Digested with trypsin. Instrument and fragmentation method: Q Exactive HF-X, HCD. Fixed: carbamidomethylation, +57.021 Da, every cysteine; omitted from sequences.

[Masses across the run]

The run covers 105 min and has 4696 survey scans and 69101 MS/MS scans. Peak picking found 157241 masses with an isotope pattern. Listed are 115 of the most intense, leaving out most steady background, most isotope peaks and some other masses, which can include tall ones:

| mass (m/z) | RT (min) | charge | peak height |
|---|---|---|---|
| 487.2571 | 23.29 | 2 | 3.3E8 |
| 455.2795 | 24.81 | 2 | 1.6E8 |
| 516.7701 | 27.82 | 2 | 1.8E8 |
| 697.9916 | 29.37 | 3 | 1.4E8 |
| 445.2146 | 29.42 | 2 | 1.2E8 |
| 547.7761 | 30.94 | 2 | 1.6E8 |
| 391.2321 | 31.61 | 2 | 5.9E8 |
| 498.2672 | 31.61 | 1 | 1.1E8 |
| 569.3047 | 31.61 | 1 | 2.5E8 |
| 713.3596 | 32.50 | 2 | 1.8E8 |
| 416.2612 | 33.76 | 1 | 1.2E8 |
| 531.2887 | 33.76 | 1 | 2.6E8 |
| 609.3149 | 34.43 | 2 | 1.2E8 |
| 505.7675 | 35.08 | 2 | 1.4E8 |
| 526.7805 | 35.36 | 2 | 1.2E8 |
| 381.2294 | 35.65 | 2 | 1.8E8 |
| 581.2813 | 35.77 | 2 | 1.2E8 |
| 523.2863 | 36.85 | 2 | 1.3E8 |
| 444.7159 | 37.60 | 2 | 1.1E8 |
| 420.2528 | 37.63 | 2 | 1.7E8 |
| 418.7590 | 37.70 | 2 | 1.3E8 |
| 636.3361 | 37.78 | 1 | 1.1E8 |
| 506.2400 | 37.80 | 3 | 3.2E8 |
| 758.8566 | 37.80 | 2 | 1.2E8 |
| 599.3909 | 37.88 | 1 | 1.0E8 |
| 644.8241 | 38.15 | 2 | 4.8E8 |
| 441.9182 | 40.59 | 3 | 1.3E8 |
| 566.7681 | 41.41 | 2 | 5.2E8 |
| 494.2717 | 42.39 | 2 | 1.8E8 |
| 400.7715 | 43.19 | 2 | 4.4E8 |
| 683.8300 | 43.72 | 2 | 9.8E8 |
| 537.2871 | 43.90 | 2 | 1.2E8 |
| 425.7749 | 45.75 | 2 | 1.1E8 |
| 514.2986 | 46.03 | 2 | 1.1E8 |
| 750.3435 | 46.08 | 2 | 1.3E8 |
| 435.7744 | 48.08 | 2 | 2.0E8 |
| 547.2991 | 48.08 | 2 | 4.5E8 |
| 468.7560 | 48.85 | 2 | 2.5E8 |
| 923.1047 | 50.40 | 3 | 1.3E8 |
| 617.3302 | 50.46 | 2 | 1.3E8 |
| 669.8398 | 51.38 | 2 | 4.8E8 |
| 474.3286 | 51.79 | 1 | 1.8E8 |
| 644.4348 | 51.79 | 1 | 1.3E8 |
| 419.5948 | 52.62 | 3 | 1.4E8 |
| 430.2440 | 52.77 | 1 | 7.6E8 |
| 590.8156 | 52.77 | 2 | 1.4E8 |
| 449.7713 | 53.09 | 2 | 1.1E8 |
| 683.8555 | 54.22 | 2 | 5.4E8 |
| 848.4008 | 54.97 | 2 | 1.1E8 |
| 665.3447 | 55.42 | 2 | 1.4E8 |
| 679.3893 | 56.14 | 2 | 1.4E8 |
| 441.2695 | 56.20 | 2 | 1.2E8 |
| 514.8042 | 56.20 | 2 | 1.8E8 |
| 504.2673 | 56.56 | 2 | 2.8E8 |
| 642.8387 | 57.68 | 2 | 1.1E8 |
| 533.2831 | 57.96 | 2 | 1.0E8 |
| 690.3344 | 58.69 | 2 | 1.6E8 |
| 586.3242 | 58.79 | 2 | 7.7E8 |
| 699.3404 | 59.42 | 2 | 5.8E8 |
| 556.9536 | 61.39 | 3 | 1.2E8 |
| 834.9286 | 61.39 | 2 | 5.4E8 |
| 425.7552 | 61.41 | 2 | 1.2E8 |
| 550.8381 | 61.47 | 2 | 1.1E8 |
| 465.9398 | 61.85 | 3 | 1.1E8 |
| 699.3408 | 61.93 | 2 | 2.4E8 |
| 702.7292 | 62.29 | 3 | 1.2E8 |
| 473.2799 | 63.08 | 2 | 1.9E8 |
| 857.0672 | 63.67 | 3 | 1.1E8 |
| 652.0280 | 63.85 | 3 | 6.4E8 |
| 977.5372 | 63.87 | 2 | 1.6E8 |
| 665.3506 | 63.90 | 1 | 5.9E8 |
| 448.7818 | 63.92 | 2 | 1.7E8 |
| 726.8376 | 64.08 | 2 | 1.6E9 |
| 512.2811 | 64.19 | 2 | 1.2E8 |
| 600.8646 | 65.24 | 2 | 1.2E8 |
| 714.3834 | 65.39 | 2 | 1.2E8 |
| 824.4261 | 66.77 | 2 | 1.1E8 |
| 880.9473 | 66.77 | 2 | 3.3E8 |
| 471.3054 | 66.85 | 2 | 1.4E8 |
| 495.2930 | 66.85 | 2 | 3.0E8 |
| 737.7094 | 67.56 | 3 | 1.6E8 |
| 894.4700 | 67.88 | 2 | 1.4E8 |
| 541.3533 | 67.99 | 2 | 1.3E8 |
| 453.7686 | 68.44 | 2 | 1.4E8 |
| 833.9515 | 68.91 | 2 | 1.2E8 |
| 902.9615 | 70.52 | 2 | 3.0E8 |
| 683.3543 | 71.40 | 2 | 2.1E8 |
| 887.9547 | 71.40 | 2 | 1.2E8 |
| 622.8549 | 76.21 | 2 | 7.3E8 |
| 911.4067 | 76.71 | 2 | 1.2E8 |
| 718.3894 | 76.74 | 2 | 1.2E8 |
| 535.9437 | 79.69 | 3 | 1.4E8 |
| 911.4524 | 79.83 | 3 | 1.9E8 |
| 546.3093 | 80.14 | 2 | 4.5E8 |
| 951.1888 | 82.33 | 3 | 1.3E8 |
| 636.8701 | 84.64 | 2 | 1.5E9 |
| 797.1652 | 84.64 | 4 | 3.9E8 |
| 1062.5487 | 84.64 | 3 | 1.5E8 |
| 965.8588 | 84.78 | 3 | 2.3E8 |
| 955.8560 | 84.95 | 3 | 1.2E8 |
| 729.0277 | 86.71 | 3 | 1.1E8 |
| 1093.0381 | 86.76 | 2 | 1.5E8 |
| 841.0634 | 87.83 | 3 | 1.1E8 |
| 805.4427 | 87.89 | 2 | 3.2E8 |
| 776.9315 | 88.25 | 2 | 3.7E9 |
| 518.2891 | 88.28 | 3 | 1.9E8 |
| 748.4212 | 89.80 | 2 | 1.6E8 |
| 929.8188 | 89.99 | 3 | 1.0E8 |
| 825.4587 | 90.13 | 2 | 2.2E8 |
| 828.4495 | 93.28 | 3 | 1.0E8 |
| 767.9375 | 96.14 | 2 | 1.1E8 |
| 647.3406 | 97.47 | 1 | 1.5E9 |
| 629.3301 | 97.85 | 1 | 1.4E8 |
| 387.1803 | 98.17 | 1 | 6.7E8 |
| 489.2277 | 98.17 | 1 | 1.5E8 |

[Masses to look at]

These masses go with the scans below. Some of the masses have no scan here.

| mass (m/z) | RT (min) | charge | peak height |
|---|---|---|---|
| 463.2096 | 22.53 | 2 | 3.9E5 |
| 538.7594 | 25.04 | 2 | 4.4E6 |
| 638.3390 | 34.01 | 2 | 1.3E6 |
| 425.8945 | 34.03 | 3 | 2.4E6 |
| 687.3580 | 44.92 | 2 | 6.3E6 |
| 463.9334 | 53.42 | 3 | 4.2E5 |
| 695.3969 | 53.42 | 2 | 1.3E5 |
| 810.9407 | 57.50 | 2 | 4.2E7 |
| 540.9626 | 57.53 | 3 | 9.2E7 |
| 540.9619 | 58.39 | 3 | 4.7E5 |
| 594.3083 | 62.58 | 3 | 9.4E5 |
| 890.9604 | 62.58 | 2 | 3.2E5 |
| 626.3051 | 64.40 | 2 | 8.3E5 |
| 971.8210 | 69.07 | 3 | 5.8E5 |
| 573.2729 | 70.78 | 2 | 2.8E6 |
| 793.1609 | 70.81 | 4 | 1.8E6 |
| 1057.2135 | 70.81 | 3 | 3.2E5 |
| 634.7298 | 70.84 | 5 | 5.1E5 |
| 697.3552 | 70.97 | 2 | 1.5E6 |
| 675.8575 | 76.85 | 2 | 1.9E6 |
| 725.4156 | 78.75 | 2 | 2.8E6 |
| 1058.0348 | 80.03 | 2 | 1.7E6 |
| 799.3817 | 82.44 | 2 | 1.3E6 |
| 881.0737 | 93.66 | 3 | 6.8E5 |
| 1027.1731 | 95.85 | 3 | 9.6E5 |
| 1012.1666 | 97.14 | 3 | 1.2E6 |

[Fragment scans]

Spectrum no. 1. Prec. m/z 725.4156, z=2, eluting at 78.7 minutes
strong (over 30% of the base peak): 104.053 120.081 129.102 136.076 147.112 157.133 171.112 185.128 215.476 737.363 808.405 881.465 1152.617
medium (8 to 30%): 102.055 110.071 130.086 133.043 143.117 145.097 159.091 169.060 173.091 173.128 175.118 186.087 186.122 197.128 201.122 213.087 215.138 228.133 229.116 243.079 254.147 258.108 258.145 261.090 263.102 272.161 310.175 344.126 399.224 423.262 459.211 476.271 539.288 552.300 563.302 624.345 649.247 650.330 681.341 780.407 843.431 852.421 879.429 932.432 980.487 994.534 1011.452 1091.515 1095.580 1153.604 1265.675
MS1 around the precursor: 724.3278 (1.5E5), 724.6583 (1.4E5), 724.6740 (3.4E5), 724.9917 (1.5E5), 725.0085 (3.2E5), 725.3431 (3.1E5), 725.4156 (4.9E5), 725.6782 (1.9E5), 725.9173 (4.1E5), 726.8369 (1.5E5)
Labelled peaks: 147.112 (y1 +K), 310.175 (y2 +Y), 423.262 (y3 +I), 552.300 (y4 +E), 681.341 (y5 +E), 780.407 (y6 +V), 881.465 (y7 +T), 994.534 (y8 +L), 1095.580 (y9 +T), 1152.617 (y10 +G), 1265.675 (y11 +L), 185.128 (b2 +AI), 129.102 (y1-H2O), 130.086 (y1-NH3), 539.288 (y9-H2O^2+), 624.345 (y11-H2O^2+), 157.133 (a2), 254.147 (internal-LGT-H2O), 272.161 (internal-LGT), 102.055 (immonium E), 136.076 (immonium Y)
Candidate peptides:
* AILGTLTVEEIYK 0.99

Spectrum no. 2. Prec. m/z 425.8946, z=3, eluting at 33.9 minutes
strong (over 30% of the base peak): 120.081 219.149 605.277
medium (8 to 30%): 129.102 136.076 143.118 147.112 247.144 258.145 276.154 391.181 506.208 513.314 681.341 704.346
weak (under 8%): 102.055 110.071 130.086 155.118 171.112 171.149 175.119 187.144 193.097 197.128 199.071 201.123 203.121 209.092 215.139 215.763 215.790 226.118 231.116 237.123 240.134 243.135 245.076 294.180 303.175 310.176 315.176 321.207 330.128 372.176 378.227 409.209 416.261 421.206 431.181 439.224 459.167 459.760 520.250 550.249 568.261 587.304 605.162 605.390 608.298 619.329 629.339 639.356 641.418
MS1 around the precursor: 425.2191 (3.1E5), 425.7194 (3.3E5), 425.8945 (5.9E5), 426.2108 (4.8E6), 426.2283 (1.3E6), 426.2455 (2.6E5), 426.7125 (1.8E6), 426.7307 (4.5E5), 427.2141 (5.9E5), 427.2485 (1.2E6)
Labelled peaks: 175.119 (y1 +R), 303.175 (y2 +Q), 416.261 (y3 +I), 513.314 (y4 +P), 321.207 (y5^2+ +K), 378.227 (y6^2+ +N), 459.760 (y7^2+ +Y), 245.076 (b2 +ED), 102.055 (a1), 136.076 (immonium Y)
Candidate peptides:
* EDLYNKPIQR 0.90

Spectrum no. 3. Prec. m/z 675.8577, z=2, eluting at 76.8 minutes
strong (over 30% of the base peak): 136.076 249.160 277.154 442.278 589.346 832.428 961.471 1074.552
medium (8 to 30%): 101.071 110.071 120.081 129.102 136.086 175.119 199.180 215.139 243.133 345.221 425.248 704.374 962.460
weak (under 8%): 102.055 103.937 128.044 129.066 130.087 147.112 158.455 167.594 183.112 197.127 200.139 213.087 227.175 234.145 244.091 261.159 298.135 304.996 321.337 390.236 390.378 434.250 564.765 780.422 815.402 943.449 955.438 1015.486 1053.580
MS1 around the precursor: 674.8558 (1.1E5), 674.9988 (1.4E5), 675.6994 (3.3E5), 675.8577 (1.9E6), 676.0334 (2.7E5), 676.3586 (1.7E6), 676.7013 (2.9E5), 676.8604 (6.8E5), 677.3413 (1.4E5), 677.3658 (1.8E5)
Labelled peaks: 175.119 (y1 +R), 345.221 (y3 +GL), 442.278 (y4 +P), 589.346 (y5 +F), 704.374 (y6 +D), 832.428 (y7 +Q), 961.471 (y8 +E), 1074.552 (y9 +L), 277.154 (b2 +YL), 390.236 (b3 +L), 425.248 (y4-NH3), 815.402 (y7-NH3), 943.449 (y8-H2O), 249.160 (a2), 199.180 (internal-LL-CO), 215.139 (internal-LE-CO), 227.175 (internal-LL), 243.133 (internal-LE), 244.091 (internal-QD), 101.071 (immonium Q), 102.055 (immonium E), 120.081 (immonium F), 136.076 (immonium Y)
Candidate peptides:
* YLLEQDFPGLR 0.99

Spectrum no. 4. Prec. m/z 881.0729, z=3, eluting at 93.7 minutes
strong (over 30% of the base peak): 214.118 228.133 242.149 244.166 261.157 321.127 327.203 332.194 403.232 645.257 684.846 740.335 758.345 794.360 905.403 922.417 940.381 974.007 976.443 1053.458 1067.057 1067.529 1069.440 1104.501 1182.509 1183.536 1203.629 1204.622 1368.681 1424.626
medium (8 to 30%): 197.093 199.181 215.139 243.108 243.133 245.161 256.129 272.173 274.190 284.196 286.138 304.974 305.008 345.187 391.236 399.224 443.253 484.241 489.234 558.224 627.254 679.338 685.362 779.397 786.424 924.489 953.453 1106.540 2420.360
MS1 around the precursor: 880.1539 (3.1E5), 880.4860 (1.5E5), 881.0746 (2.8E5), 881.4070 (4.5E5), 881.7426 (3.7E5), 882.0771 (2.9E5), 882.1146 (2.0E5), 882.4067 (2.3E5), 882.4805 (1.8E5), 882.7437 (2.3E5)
Labelled peaks: -
Candidate peptides: no peptide assigned

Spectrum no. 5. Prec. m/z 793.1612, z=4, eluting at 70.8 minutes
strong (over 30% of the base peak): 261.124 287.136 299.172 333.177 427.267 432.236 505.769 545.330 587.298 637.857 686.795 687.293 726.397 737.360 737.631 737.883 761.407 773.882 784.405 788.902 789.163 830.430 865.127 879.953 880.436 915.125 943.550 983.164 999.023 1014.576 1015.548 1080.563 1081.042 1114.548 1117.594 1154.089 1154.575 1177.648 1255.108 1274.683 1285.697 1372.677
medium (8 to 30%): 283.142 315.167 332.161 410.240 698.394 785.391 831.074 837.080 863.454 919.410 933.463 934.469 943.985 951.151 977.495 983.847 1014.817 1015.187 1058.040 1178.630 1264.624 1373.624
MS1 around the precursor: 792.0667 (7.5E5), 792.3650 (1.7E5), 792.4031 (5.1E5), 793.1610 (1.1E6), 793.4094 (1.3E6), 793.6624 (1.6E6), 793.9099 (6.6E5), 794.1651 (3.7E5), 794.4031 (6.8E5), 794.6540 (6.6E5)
Labelled peaks: 333.177 (y3 +EGK), 545.330 (y5 +IV), 943.550 (y9), 1014.576 (y10 +A), 1177.648 (y11 +Y), 637.857 (y12^2+ +P), 999.023 (y18^2+), 1080.563 (y19^2+ +Y), 1154.089 (y20^2+ +F), 915.125 (y24^3+), 427.267 (b4), 726.397 (b7 +PMA), 863.454 (b8 +H), 432.236 (b8^2+), 505.769 (b9^2+ +F), 587.298 (b10^2+ +Y), 315.167 (y3-H2O), 410.240 (b4-NH3), 1255.108 (b22-NH3^2+), 788.902 (precursor-NH3^4+), 299.172 (internal-NAL), 332.161 (internal-PYA)
Candidate peptides:
* KNALPMAHFYLQQTDHPYAPTTVIVEGK 0.90

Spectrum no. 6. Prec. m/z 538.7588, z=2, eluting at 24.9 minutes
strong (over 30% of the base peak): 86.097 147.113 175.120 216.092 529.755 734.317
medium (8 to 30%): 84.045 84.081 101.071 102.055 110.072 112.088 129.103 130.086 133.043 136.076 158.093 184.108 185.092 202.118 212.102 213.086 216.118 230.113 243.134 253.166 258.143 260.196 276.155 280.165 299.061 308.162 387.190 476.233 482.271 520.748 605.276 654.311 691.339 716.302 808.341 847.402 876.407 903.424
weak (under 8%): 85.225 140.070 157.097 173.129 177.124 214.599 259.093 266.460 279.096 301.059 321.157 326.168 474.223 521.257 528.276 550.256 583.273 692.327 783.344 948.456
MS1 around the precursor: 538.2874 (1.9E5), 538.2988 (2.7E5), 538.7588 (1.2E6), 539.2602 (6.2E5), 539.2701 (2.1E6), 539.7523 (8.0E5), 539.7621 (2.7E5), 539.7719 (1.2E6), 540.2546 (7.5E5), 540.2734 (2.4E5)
Labelled peaks: 147.113 (y1 +K), 276.155 (y2 +E), 476.233 (y4 +AE), 605.276 (y5 +E), 734.317 (y6 +E), 847.402 (y7 +L), 948.456 (y8 +T), 230.113 (b2 +QT), 129.103 (y1-H2O), 130.086 (y1-NH3), 258.143 (y2-H2O), 387.190 (y3-H2O), 716.302 (y6-H2O), 212.102 (b2-H2O), 213.086 (b2-NH3), 326.168 (b3-NH3), 583.273 (b5-H2O), 654.311 (b6-H2O), 783.344 (b7-H2O), 101.071 (a1), 202.118 (a2), 529.755 (precursor-H2O^2+), 243.134 (internal-LE), 259.093 (internal-EE), 84.045 (immonium E-H2O), 84.081 (immonium K-NH3), 86.097 (immonium L/I), 102.055 (immonium E)
Candidate peptides:
* QTLEEAEEK 0.99

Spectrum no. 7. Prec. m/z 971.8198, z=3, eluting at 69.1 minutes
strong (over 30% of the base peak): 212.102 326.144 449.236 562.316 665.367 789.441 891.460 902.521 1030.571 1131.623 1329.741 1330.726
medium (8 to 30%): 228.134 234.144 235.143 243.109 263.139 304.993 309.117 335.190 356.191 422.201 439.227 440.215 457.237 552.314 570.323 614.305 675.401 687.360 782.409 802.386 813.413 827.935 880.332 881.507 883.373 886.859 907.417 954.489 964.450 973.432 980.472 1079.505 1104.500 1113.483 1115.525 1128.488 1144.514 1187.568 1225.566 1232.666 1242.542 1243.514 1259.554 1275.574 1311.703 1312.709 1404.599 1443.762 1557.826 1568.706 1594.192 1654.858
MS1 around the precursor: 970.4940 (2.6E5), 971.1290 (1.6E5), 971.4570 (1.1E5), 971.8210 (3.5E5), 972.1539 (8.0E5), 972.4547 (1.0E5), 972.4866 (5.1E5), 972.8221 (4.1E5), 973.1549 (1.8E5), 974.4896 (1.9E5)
Labelled peaks: 234.144 (y2 +SK), 335.190 (y3 +T), 449.236 (y4 +N), 562.316 (y5 +I), 675.401 (y6 +L), 789.441 (y7 +N), 902.521 (y8 +L), 1030.571 (y9 +Q), 1131.623 (y10 +T), 1232.666 (y11 +T), 1329.741 (y12 +P), 665.367 (y12^2+), 1443.762 (y13 +N), 1557.826 (y14 +N), 1654.858 (y15 +P), 827.935 (y15^2+), 228.134 (b2 +LN), 356.191 (b3 +Q), 457.237 (b4 +T), 570.323 (b5 +I), 813.413 (b7 +QD), 1259.554 (b11), 1311.703 (y12-H2O), 1312.709 (y12-NH3), 439.227 (b4-H2O), 440.215 (b4-NH3), 552.314 (b5-H2O), 1128.488 (b10-NH3), 1242.542 (b11-NH3), 212.102 (internal-NP), 243.109 (internal-NQ), 326.144 (internal-NNP)
Candidate peptides:
* LNQTIQDSMNNPNNPTTQLNLINTSK 0.99

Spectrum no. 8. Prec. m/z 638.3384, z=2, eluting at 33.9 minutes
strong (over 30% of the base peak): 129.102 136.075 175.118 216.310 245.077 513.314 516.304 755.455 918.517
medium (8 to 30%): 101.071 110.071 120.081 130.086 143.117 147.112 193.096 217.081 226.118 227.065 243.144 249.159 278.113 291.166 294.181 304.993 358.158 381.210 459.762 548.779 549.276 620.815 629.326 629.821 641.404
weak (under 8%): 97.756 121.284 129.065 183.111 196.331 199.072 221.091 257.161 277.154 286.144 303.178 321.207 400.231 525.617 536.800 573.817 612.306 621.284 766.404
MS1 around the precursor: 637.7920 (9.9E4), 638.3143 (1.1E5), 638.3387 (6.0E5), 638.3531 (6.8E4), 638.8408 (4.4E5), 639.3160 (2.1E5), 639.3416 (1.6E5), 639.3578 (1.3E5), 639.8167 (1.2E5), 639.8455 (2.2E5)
Same neutral mass as scan 2, in a different charge state and at about the same time. The peaks in common include scan 2's b2, y1, y2, y4, y5^2+ and y7^2+.
Labelled peaks: 175.118 (y1 +R), 303.178 (y2 +Q), 513.314 (y4 +PI), 641.404 (y5 +K), 321.207 (y5^2+), 755.455 (y6 +N), 918.517 (y7 +Y), 459.762 (y7^2+), 516.304 (y8^2+ +L), 573.817 (y9^2+ +D), 245.077 (b2 +ED), 358.158 (b3 +L), 227.065 (b2-H2O), 217.081 (a2), 629.821 (precursor-NH3^2+), 243.144 (internal-NK), 249.159 (internal-LY-CO), 277.154 (internal-LY), 278.113 (internal-YN), 101.071 (immonium Q), 136.075 (immonium Y)
Candidate peptides:
* EDLYNKPIQR 0.99

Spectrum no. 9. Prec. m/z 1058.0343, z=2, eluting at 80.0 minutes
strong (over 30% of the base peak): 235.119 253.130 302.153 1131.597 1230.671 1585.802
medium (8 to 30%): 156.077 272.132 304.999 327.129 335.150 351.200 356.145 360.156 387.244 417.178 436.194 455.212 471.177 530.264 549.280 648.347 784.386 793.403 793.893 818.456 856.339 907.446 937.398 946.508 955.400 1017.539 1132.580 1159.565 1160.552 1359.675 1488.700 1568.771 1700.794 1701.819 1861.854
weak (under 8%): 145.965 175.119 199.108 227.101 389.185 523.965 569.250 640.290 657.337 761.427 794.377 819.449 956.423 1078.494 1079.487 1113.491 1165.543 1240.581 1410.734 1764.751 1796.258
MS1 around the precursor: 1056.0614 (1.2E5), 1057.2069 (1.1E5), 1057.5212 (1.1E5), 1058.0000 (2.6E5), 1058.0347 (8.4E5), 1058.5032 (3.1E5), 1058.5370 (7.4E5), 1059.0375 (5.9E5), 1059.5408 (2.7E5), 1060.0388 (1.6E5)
Labelled peaks: -
Candidate peptides: no peptide assigned

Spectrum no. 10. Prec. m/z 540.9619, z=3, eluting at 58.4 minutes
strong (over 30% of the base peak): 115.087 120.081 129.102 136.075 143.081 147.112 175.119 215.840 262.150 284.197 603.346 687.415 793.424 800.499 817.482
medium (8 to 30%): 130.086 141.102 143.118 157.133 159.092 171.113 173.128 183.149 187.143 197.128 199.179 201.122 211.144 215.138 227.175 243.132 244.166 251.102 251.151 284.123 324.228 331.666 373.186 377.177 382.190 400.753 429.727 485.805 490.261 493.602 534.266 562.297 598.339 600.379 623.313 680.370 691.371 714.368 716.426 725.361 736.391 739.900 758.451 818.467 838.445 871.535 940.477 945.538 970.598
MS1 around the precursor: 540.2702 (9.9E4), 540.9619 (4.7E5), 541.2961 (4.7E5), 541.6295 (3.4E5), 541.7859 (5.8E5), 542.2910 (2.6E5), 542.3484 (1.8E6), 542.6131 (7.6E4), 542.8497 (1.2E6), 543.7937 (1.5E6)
Labelled peaks: 175.119 (y1 +R), 262.150 (y2 +S), 377.177 (y3 +D), 490.261 (y4 +I), 603.346 (y5 +L), 716.426 (y6 +L), 817.482 (y7 +T), 945.538 (y8 +Q), 598.339 (y10^2+ +LH), 691.371 (y12^2+ +AD), 739.900 (y13^2+ +P), 493.602 (y13^3+), 143.081 (b2 +AA), 680.370 (b13^2+), 115.087 (a2), 284.123 (internal-PAD), 534.266 (internal-PADLH)
Candidate peptides:
* AAPADLHQTLLIDSR 0.99

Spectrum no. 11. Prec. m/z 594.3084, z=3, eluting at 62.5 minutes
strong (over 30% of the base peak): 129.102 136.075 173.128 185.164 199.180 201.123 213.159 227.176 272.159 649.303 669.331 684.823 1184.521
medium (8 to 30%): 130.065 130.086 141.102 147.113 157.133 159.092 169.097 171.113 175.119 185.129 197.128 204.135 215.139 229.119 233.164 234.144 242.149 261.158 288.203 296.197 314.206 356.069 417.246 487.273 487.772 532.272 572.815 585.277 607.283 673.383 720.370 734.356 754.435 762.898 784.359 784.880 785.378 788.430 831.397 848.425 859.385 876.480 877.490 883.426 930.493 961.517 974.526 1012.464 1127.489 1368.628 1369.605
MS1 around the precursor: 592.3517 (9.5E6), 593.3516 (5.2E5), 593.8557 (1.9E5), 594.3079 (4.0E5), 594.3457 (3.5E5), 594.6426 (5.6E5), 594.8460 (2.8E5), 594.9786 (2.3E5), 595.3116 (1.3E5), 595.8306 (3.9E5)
Labelled peaks: 175.119 (y1 +R), 288.203 (y2 +L), 417.246 (y3 +E), 532.272 (y4 +D), 669.331 (y5 +H), 784.359 (y6 +D), 883.426 (y7 +V), 1012.464 (y8 +E), 1127.489 (y9 +D), 1184.521 (y10 +G), 649.303 (y11^2+ +I), 1368.628 (y12 +A), 684.823 (y12^2+), 734.356 (y13^2+ +V), 784.880 (y14^2+ +T), 213.159 (b2 +VI), 314.206 (b3 +T), 296.197 (b3-H2O), 185.164 (a2), 242.149 (internal-AIG), 272.159 (internal-TVA)
Candidate peptides:
* VITVAIGDEVDHDELR 0.99
Likely co-fragmented peptide: IIIQIGGTNMK, 2+, precursor 594.35. Ions: 147.113 (y1), 227.176 (b2), 607.283 (y6), 720.370 (y7), 848.425 (y8), 961.517 (y9)

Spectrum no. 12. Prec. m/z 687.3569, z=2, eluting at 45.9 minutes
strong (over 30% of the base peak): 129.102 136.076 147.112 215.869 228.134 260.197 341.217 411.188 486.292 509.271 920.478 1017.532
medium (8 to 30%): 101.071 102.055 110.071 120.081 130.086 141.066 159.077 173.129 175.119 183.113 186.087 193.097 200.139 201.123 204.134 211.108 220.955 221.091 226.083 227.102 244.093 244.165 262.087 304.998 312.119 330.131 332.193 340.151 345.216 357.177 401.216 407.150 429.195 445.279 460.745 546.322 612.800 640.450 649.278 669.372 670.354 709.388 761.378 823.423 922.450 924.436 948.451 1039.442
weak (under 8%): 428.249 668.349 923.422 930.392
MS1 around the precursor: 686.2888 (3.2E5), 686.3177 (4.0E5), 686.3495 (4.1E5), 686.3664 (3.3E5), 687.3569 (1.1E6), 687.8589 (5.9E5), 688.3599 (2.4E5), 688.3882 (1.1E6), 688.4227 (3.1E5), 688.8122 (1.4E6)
Labelled peaks: 147.112 (y1 +K), 332.193 (y3 +GQ), 445.279 (y4 +L), 546.322 (y5 +T), 709.388 (y6 +Y), 823.423 (y7 +N), 920.478 (y8 +P), 460.745 (y8^2+), 1017.532 (y9 +P), 509.271 (y9^2+), 228.134 (b2 +LN), 357.177 (b3 +E), 129.102 (y1-H2O), 130.086 (y1-NH3), 428.249 (y4-NH3), 211.108 (b2-NH3), 340.151 (b3-NH3), 200.139 (a2), 186.087 (internal-GQ), 226.083 (internal-NE-H2O), 227.102 (internal-EP), 244.093 (internal-NE), 101.071 (immonium Q), 102.055 (immonium E), 136.076 (immonium Y)
Candidate peptides:
* LNEPPNYTLGQK 0.99

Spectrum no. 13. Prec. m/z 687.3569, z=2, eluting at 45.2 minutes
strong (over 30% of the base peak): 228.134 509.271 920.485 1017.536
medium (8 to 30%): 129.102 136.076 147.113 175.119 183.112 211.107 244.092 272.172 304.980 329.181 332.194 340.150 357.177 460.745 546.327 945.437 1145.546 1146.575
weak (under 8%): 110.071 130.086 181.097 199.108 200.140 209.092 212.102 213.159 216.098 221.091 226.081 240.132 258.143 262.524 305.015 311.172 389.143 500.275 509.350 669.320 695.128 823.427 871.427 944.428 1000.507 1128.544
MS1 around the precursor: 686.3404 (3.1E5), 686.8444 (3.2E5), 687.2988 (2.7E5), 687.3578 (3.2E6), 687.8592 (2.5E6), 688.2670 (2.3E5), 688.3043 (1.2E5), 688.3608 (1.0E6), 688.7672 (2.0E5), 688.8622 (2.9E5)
Same precursor as scan 12. Recurring here: that scan's y1, y3, y5, y7, y8, y8^2+, y9 and y9^2+.
Labelled peaks: 147.113 (y1 +K), 332.194 (y3 +GQ), 546.327 (y5 +TL), 823.427 (y7 +NY), 920.485 (y8 +P), 460.745 (y8^2+), 1017.536 (y9 +P), 509.271 (y9^2+), 1146.575 (y10 +E), 228.134 (b2 +LN), 357.177 (b3 +E), 129.102 (y1-H2O), 130.086 (y1-NH3), 258.143 (y2-NH3), 1000.507 (y9-NH3), 211.107 (b2-NH3), 340.150 (b3-NH3), 200.140 (a2), 329.181 (a3), 212.102 (internal-PN), 216.098 (internal-NE-CO), 226.081 (internal-NE-H2O), 244.092 (internal-NE), 136.076 (immonium Y)
Candidate peptides:
* LNEPPNYTLGQK 0.99

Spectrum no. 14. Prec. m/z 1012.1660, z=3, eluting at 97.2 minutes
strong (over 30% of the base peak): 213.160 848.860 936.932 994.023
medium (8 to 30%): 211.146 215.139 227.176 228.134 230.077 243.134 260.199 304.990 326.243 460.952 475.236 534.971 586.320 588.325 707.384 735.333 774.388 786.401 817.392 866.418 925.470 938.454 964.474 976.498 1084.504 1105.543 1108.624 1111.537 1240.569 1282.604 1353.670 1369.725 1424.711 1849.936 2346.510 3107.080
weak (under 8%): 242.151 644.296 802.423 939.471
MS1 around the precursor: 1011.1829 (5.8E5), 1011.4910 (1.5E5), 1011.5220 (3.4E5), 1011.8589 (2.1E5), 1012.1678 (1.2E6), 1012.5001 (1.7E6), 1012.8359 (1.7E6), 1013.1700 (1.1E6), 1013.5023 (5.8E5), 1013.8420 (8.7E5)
Labelled peaks: 475.236 (y3 +YHR), 588.325 (y4 +L), 817.392 (y6 +ND), 964.474 (y7 +F), 1111.537 (y8 +F), 1240.569 (y9 +E), 1353.670 (y10 +L), 1424.711 (y11 +A), 1849.936 (y15), 925.470 (y15^2+), 213.160 (b2 +VL), 326.243 (b3 +L), 1084.504 (b9), 1282.604 (b11 +TP), 938.454 (b8-NH3)
Candidate peptides:
* VLLEQNEEETPITNALEFFNDLYHR 0.99

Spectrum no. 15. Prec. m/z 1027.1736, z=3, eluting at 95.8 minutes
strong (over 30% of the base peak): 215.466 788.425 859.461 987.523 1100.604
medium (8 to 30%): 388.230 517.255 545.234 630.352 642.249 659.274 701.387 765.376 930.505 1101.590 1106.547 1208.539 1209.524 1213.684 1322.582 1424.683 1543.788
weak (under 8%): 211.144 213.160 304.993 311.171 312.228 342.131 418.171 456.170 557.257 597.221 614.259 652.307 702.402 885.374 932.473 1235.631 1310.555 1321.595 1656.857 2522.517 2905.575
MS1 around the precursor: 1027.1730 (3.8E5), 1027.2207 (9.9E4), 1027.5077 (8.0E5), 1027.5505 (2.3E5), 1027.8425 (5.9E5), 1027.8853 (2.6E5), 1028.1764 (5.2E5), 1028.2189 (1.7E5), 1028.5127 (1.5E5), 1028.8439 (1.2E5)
Labelled peaks: 388.230 (y4), 630.352 (y6 +IE), 701.387 (y7 +A), 788.425 (y8 +S), 859.461 (y9 +A), 930.505 (y10 +A), 987.523 (y11 +G), 1100.604 (y12 +L), 1213.684 (y13 +L), 1656.857 (y17), 545.234 (b5), 659.274 (b6 +N), 885.374 (b8 +PE), 1310.555 (b12), 642.249 (b6-NH3), 213.160 (internal-VI), 311.171 (internal-VNP), 342.131 (internal-PED), 456.170 (internal-NPED)
Candidate peptides:
* GSDWVNPEDPNVIAENELLGAASAIEAAAR 0.90

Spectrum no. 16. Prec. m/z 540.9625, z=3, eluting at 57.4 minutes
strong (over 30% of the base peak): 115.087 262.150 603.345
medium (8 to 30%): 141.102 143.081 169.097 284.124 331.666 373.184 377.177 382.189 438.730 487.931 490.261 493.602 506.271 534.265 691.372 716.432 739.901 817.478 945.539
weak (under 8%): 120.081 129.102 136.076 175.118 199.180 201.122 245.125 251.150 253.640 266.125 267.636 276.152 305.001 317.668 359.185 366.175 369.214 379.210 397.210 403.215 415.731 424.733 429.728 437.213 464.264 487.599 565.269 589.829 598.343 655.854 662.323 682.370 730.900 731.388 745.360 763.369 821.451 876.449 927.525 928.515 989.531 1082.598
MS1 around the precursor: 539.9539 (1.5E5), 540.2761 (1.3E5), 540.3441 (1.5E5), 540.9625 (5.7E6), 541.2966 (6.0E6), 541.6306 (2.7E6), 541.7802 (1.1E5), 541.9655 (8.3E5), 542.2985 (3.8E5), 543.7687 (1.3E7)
Same precursor as scan 10. Recurring here: scan 10's y5, y6, y7, y8, y10^2+, y12^2+, y13^2+ and y13^3+.
Labelled peaks: 175.118 (y1 +R), 262.150 (y2 +S), 377.177 (y3 +D), 490.261 (y4 +I), 603.345 (y5 +L), 716.432 (y6 +L), 817.478 (y7 +T), 945.539 (y8 +Q), 1082.598 (y9 +H), 598.343 (y10^2+ +L), 655.854 (y11^2+ +D), 691.372 (y12^2+ +A), 739.901 (y13^2+ +P), 493.602 (y13^3+), 143.081 (b2 +AA), 245.125 (y2-NH3), 927.525 (y8-H2O), 928.515 (y8-NH3), 464.264 (y8-H2O^2+), 589.829 (y10-NH3^2+), 682.370 (y12-H2O^2+), 730.900 (y13-H2O^2+), 731.388 (y13-NH3^2+), 115.087 (a2), 141.102 (internal-AP-CO), 169.097 (internal-AP), 251.150 (internal-LH), 266.125 (internal-HQ), 284.124 (internal-PAD), 366.175 (internal-DLH), 379.210 (internal-LHQ), 397.210 (internal-PADL), 437.213 (internal-ADLH), 534.265 (internal-PADLH), 662.323 (internal-PADLHQ)
Candidate peptides:
* AAPADLHQTLLIDSR 0.99

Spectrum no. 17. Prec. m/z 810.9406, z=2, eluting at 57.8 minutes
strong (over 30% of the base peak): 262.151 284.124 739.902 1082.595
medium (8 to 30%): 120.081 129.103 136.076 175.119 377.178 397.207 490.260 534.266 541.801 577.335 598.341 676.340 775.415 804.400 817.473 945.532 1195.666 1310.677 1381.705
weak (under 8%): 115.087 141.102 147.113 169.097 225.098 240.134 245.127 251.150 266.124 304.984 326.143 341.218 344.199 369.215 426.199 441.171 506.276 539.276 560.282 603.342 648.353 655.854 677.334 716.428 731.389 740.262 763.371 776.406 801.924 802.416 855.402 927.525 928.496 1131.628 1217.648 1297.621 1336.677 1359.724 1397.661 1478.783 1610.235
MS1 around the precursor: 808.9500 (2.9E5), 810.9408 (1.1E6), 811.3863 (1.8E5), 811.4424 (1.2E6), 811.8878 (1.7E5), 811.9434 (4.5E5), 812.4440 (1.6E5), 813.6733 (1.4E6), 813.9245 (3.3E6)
Same neutral mass as scan 16, in a different charge state and at about the same time. Recurring here: scan 16's y5, y6, y7, y8, y9, y10^2+, y11^2+ and y13^2+.
Labelled peaks: 175.119 (y1 +R), 262.151 (y2 +S), 377.178 (y3 +D), 490.260 (y4 +I), 603.342 (y5 +L), 716.428 (y6 +L), 817.473 (y7 +T), 945.532 (y8 +Q), 1082.595 (y9 +H), 541.801 (y9^2+), 1195.666 (y10 +L), 598.341 (y10^2+), 655.854 (y11^2+ +D), 1478.783 (y13 +PA), 739.902 (y13^2+), 775.415 (y14^2+ +A), 240.134 (b3 +AAP), 426.199 (b5 +AD), 539.276 (b6 +L), 676.340 (b7 +H), 804.400 (b8 +Q), 1131.628 (b11 +TLL), 1359.724 (b13 +ID), 245.127 (y2-NH3), 927.525 (y8-H2O), 928.496 (y8-NH3), 731.389 (y13-NH3^2+), 115.087 (a2), 776.406 (a8), 801.924 (precursor-H2O^2+), 802.416 (precursor-NH3^2+), 141.102 (internal-AP-CO), 169.097 (internal-AP), 251.150 (internal-LH), 266.124 (internal-HQ), 284.124 (internal-PAD), 397.207 (internal-PADL), 534.266 (internal-PADLH)
Candidate peptides:
* AAPADLHQTLLIDSR 0.99

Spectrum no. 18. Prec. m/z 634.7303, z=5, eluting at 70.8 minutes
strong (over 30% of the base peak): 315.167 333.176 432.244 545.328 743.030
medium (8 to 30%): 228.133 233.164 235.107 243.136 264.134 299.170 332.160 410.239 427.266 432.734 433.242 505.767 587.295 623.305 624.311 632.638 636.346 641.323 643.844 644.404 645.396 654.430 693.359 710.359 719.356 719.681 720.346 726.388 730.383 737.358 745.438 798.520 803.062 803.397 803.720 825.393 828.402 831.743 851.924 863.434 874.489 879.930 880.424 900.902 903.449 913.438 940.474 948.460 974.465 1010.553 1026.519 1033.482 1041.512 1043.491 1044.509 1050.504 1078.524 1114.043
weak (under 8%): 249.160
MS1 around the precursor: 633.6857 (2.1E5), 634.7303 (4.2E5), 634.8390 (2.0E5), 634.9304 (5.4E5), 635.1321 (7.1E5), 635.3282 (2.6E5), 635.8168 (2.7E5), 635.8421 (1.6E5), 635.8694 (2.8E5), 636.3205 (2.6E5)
The same neutral mass as scan 5, at another charge and at about the same time. Recurring here: that scan's b4, b7, b9^2+, b10^2+, y3 and y5.
Labelled peaks: 333.176 (y3 +EGK), 432.244 (y4 +V), 545.328 (y5 +I), 644.404 (y6 +V), 745.438 (y7 +T), 427.266 (b4), 726.388 (b7 +PMA), 505.767 (b9^2+ +HF), 587.295 (b10^2+ +Y), 643.844 (b11^2+ +L), 879.930 (b15^2+), 948.460 (b16^2+ +H), 632.638 (b16^3+), 1078.524 (b18^2+ +PY), 719.356 (b18^3+), 1114.043 (b19^2+ +A), 743.030 (b19^3+), 315.167 (y3-H2O), 410.239 (b4-NH3), 235.107 (internal-YA), 299.170 (internal-NAL), 332.160 (internal-PYA)
Candidate peptides:
* KNALPMAHFYLQQTDHPYAPTTVIVEGK 0.99

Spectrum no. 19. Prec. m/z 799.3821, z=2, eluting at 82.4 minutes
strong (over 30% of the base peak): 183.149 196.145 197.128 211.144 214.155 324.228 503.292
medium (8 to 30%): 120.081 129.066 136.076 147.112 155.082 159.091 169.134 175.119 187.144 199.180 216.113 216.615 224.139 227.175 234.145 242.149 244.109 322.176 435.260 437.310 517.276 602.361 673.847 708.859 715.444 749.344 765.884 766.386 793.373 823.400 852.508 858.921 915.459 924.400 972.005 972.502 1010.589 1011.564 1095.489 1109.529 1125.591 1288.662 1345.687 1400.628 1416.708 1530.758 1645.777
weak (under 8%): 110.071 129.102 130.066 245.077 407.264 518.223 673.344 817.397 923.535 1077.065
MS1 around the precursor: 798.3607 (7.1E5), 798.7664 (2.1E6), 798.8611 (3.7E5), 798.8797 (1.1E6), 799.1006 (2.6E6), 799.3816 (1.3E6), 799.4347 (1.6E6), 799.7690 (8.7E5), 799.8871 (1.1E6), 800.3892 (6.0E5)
Labelled peaks: 147.112 (y1 +K), 234.145 (y2 +S), 517.276 (y4 +PW), 817.397 (y6 +WN), 1095.489 (y8 +DY), 1400.628 (y11 +GTF), 749.344 (y12^2+ +P), 197.128 (b2 +VP), 129.102 (y1-H2O), 169.134 (a2), 120.081 (immonium F), 136.076 (immonium Y), 159.091 (immonium W)
Candidate peptides:
* VPGTFDYWNPWSK via the M+1 peak 0.99

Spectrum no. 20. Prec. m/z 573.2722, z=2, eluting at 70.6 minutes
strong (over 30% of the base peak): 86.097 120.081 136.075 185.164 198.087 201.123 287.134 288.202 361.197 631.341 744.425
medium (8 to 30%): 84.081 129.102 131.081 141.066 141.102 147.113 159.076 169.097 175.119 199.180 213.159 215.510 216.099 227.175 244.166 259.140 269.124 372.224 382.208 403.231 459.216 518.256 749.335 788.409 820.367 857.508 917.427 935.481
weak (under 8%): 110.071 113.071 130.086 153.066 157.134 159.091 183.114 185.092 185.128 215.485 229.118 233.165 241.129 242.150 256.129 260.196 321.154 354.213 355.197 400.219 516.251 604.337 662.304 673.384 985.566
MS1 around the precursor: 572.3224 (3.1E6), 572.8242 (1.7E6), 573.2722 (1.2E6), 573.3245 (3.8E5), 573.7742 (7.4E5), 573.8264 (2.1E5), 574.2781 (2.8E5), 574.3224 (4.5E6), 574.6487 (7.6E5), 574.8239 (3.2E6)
Labelled peaks: 175.119 (y1 +R), 361.197 (y2 +W), 662.304 (y4 +WD), 749.335 (y5 +S), 820.367 (y6 +A), 917.427 (y7 +P), 459.216 (y7^2+), 229.118 (b2 +DL), 201.123 (a2), 256.129 (internal-PAS), 86.097 (immonium L/I), 159.091 (immonium W)
Candidate peptides:
* DLPASWDWR 0.95

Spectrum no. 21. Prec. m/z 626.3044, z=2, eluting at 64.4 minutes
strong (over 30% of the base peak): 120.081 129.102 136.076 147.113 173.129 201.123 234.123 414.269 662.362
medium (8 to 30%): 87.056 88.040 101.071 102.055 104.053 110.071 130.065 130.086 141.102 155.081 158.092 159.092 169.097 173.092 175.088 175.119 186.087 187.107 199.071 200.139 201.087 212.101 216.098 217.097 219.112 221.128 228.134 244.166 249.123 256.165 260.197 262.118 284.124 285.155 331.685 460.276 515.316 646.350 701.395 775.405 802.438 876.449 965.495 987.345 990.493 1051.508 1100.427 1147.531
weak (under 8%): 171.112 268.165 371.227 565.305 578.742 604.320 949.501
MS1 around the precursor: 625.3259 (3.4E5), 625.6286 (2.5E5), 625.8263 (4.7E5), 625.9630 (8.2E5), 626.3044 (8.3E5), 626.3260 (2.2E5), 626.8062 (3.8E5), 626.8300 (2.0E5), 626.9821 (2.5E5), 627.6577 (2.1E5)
Labelled peaks: 147.113 (y1 +K), 260.197 (y2 +L), 460.276 (y4 +AE), 646.350 (y5 +W), 775.405 (y6 +E), 876.449 (y7 +T), 990.493 (y8 +N), 262.118 (b2 +NF), 129.102 (y1-H2O), 130.086 (y1-NH3), 371.227 (y3-H2O), 87.056 (a1), 234.123 (a2), 102.055 (immonium E), 120.081 (immonium F), 159.092 (immonium W)
Candidate peptides:
* NFNTEWAELK 0.99

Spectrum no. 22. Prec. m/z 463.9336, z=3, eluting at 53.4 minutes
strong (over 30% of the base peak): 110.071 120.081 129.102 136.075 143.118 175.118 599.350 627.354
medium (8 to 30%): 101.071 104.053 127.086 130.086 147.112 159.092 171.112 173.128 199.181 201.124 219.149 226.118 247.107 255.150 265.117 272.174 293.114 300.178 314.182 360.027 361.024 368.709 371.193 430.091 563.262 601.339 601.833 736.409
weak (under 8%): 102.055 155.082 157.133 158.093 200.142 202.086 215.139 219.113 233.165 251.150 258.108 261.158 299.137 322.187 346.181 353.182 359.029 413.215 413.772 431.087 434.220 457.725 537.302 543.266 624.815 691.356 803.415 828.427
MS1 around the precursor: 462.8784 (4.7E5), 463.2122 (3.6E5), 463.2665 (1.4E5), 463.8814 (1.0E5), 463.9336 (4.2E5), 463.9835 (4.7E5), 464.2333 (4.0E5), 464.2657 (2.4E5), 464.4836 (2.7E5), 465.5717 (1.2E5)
Labelled peaks: 175.118 (y1 +R), 599.350 (y5), 300.178 (y5^2+), 736.409 (y6 +H), 368.709 (y6^2+), 171.112 (b2 +AV), 158.093 (y1-NH3), 537.302 (y9-H2O^2+), 601.339 (y10-H2O^2+), 601.833 (y10-NH3^2+), 143.118 (a2), 353.182 (internal-QEL-H2O), 371.193 (internal-QEL), 101.071 (immonium Q), 102.055 (immonium E), 110.071 (immonium H)
Candidate peptides:
* AVQELIHPVVER 0.90

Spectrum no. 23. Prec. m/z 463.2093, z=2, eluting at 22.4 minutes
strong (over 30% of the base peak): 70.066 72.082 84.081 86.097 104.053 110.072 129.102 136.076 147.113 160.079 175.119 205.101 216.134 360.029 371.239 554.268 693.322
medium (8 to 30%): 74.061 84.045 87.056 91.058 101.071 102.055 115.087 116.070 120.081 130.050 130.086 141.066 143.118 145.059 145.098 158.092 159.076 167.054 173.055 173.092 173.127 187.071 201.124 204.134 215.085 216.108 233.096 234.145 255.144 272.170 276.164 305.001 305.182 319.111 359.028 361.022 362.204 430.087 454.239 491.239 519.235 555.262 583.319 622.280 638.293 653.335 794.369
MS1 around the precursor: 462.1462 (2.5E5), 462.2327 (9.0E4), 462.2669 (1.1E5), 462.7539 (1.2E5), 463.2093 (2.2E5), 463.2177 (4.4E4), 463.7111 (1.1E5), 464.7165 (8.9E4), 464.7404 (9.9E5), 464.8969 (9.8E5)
Labelled peaks: -
Candidate peptides: unassigned

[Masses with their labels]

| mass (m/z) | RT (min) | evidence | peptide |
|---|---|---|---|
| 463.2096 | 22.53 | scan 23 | unknown |
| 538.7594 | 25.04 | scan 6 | QTLEEAEEK |
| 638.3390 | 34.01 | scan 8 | EDLYNKPIQR |
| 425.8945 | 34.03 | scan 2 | EDLYNKPIQR |
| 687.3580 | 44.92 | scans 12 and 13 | LNEPPNYTLGQK |
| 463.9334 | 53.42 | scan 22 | AVQELIHPVVER |
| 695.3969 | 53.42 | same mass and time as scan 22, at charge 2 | AVQELIHPVVER |
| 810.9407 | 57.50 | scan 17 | AAPADLHQTLLIDSR |
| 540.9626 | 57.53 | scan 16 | AAPADLHQTLLIDSR |
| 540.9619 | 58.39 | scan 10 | AAPADLHQTLLIDSR |
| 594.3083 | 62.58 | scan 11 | VITVAIGDEVDHDELR |
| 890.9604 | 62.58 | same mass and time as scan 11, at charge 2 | VITVAIGDEVDHDELR |
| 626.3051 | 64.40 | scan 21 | NFNTEWAELK |
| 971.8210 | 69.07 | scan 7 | LNQTIQDSMNNPNNPTTQLNLINTSK |
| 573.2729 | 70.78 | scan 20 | DLPASWDWR |
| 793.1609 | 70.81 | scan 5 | KNALPMAHFYLQQTDHPYAPTTVIVEGK |
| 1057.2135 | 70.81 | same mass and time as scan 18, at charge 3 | KNALPMAHFYLQQTDHPYAPTTVIVEGK |
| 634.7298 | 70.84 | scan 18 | KNALPMAHFYLQQTDHPYAPTTVIVEGK |
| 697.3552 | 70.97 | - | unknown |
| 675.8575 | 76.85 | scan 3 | YLLEQDFPGLR |
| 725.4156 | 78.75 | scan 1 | AILGTLTVEEIYK |
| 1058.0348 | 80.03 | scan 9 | unknown |
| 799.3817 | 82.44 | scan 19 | VPGTFDYWNPWSK via the M+1 peak |
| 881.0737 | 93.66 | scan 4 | unknown |
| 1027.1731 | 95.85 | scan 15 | GSDWVNPEDPNVIAENELLGAASAIEAAAR |
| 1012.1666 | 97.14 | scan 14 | VLLEQNEEETPITNALEFFNDLYHR |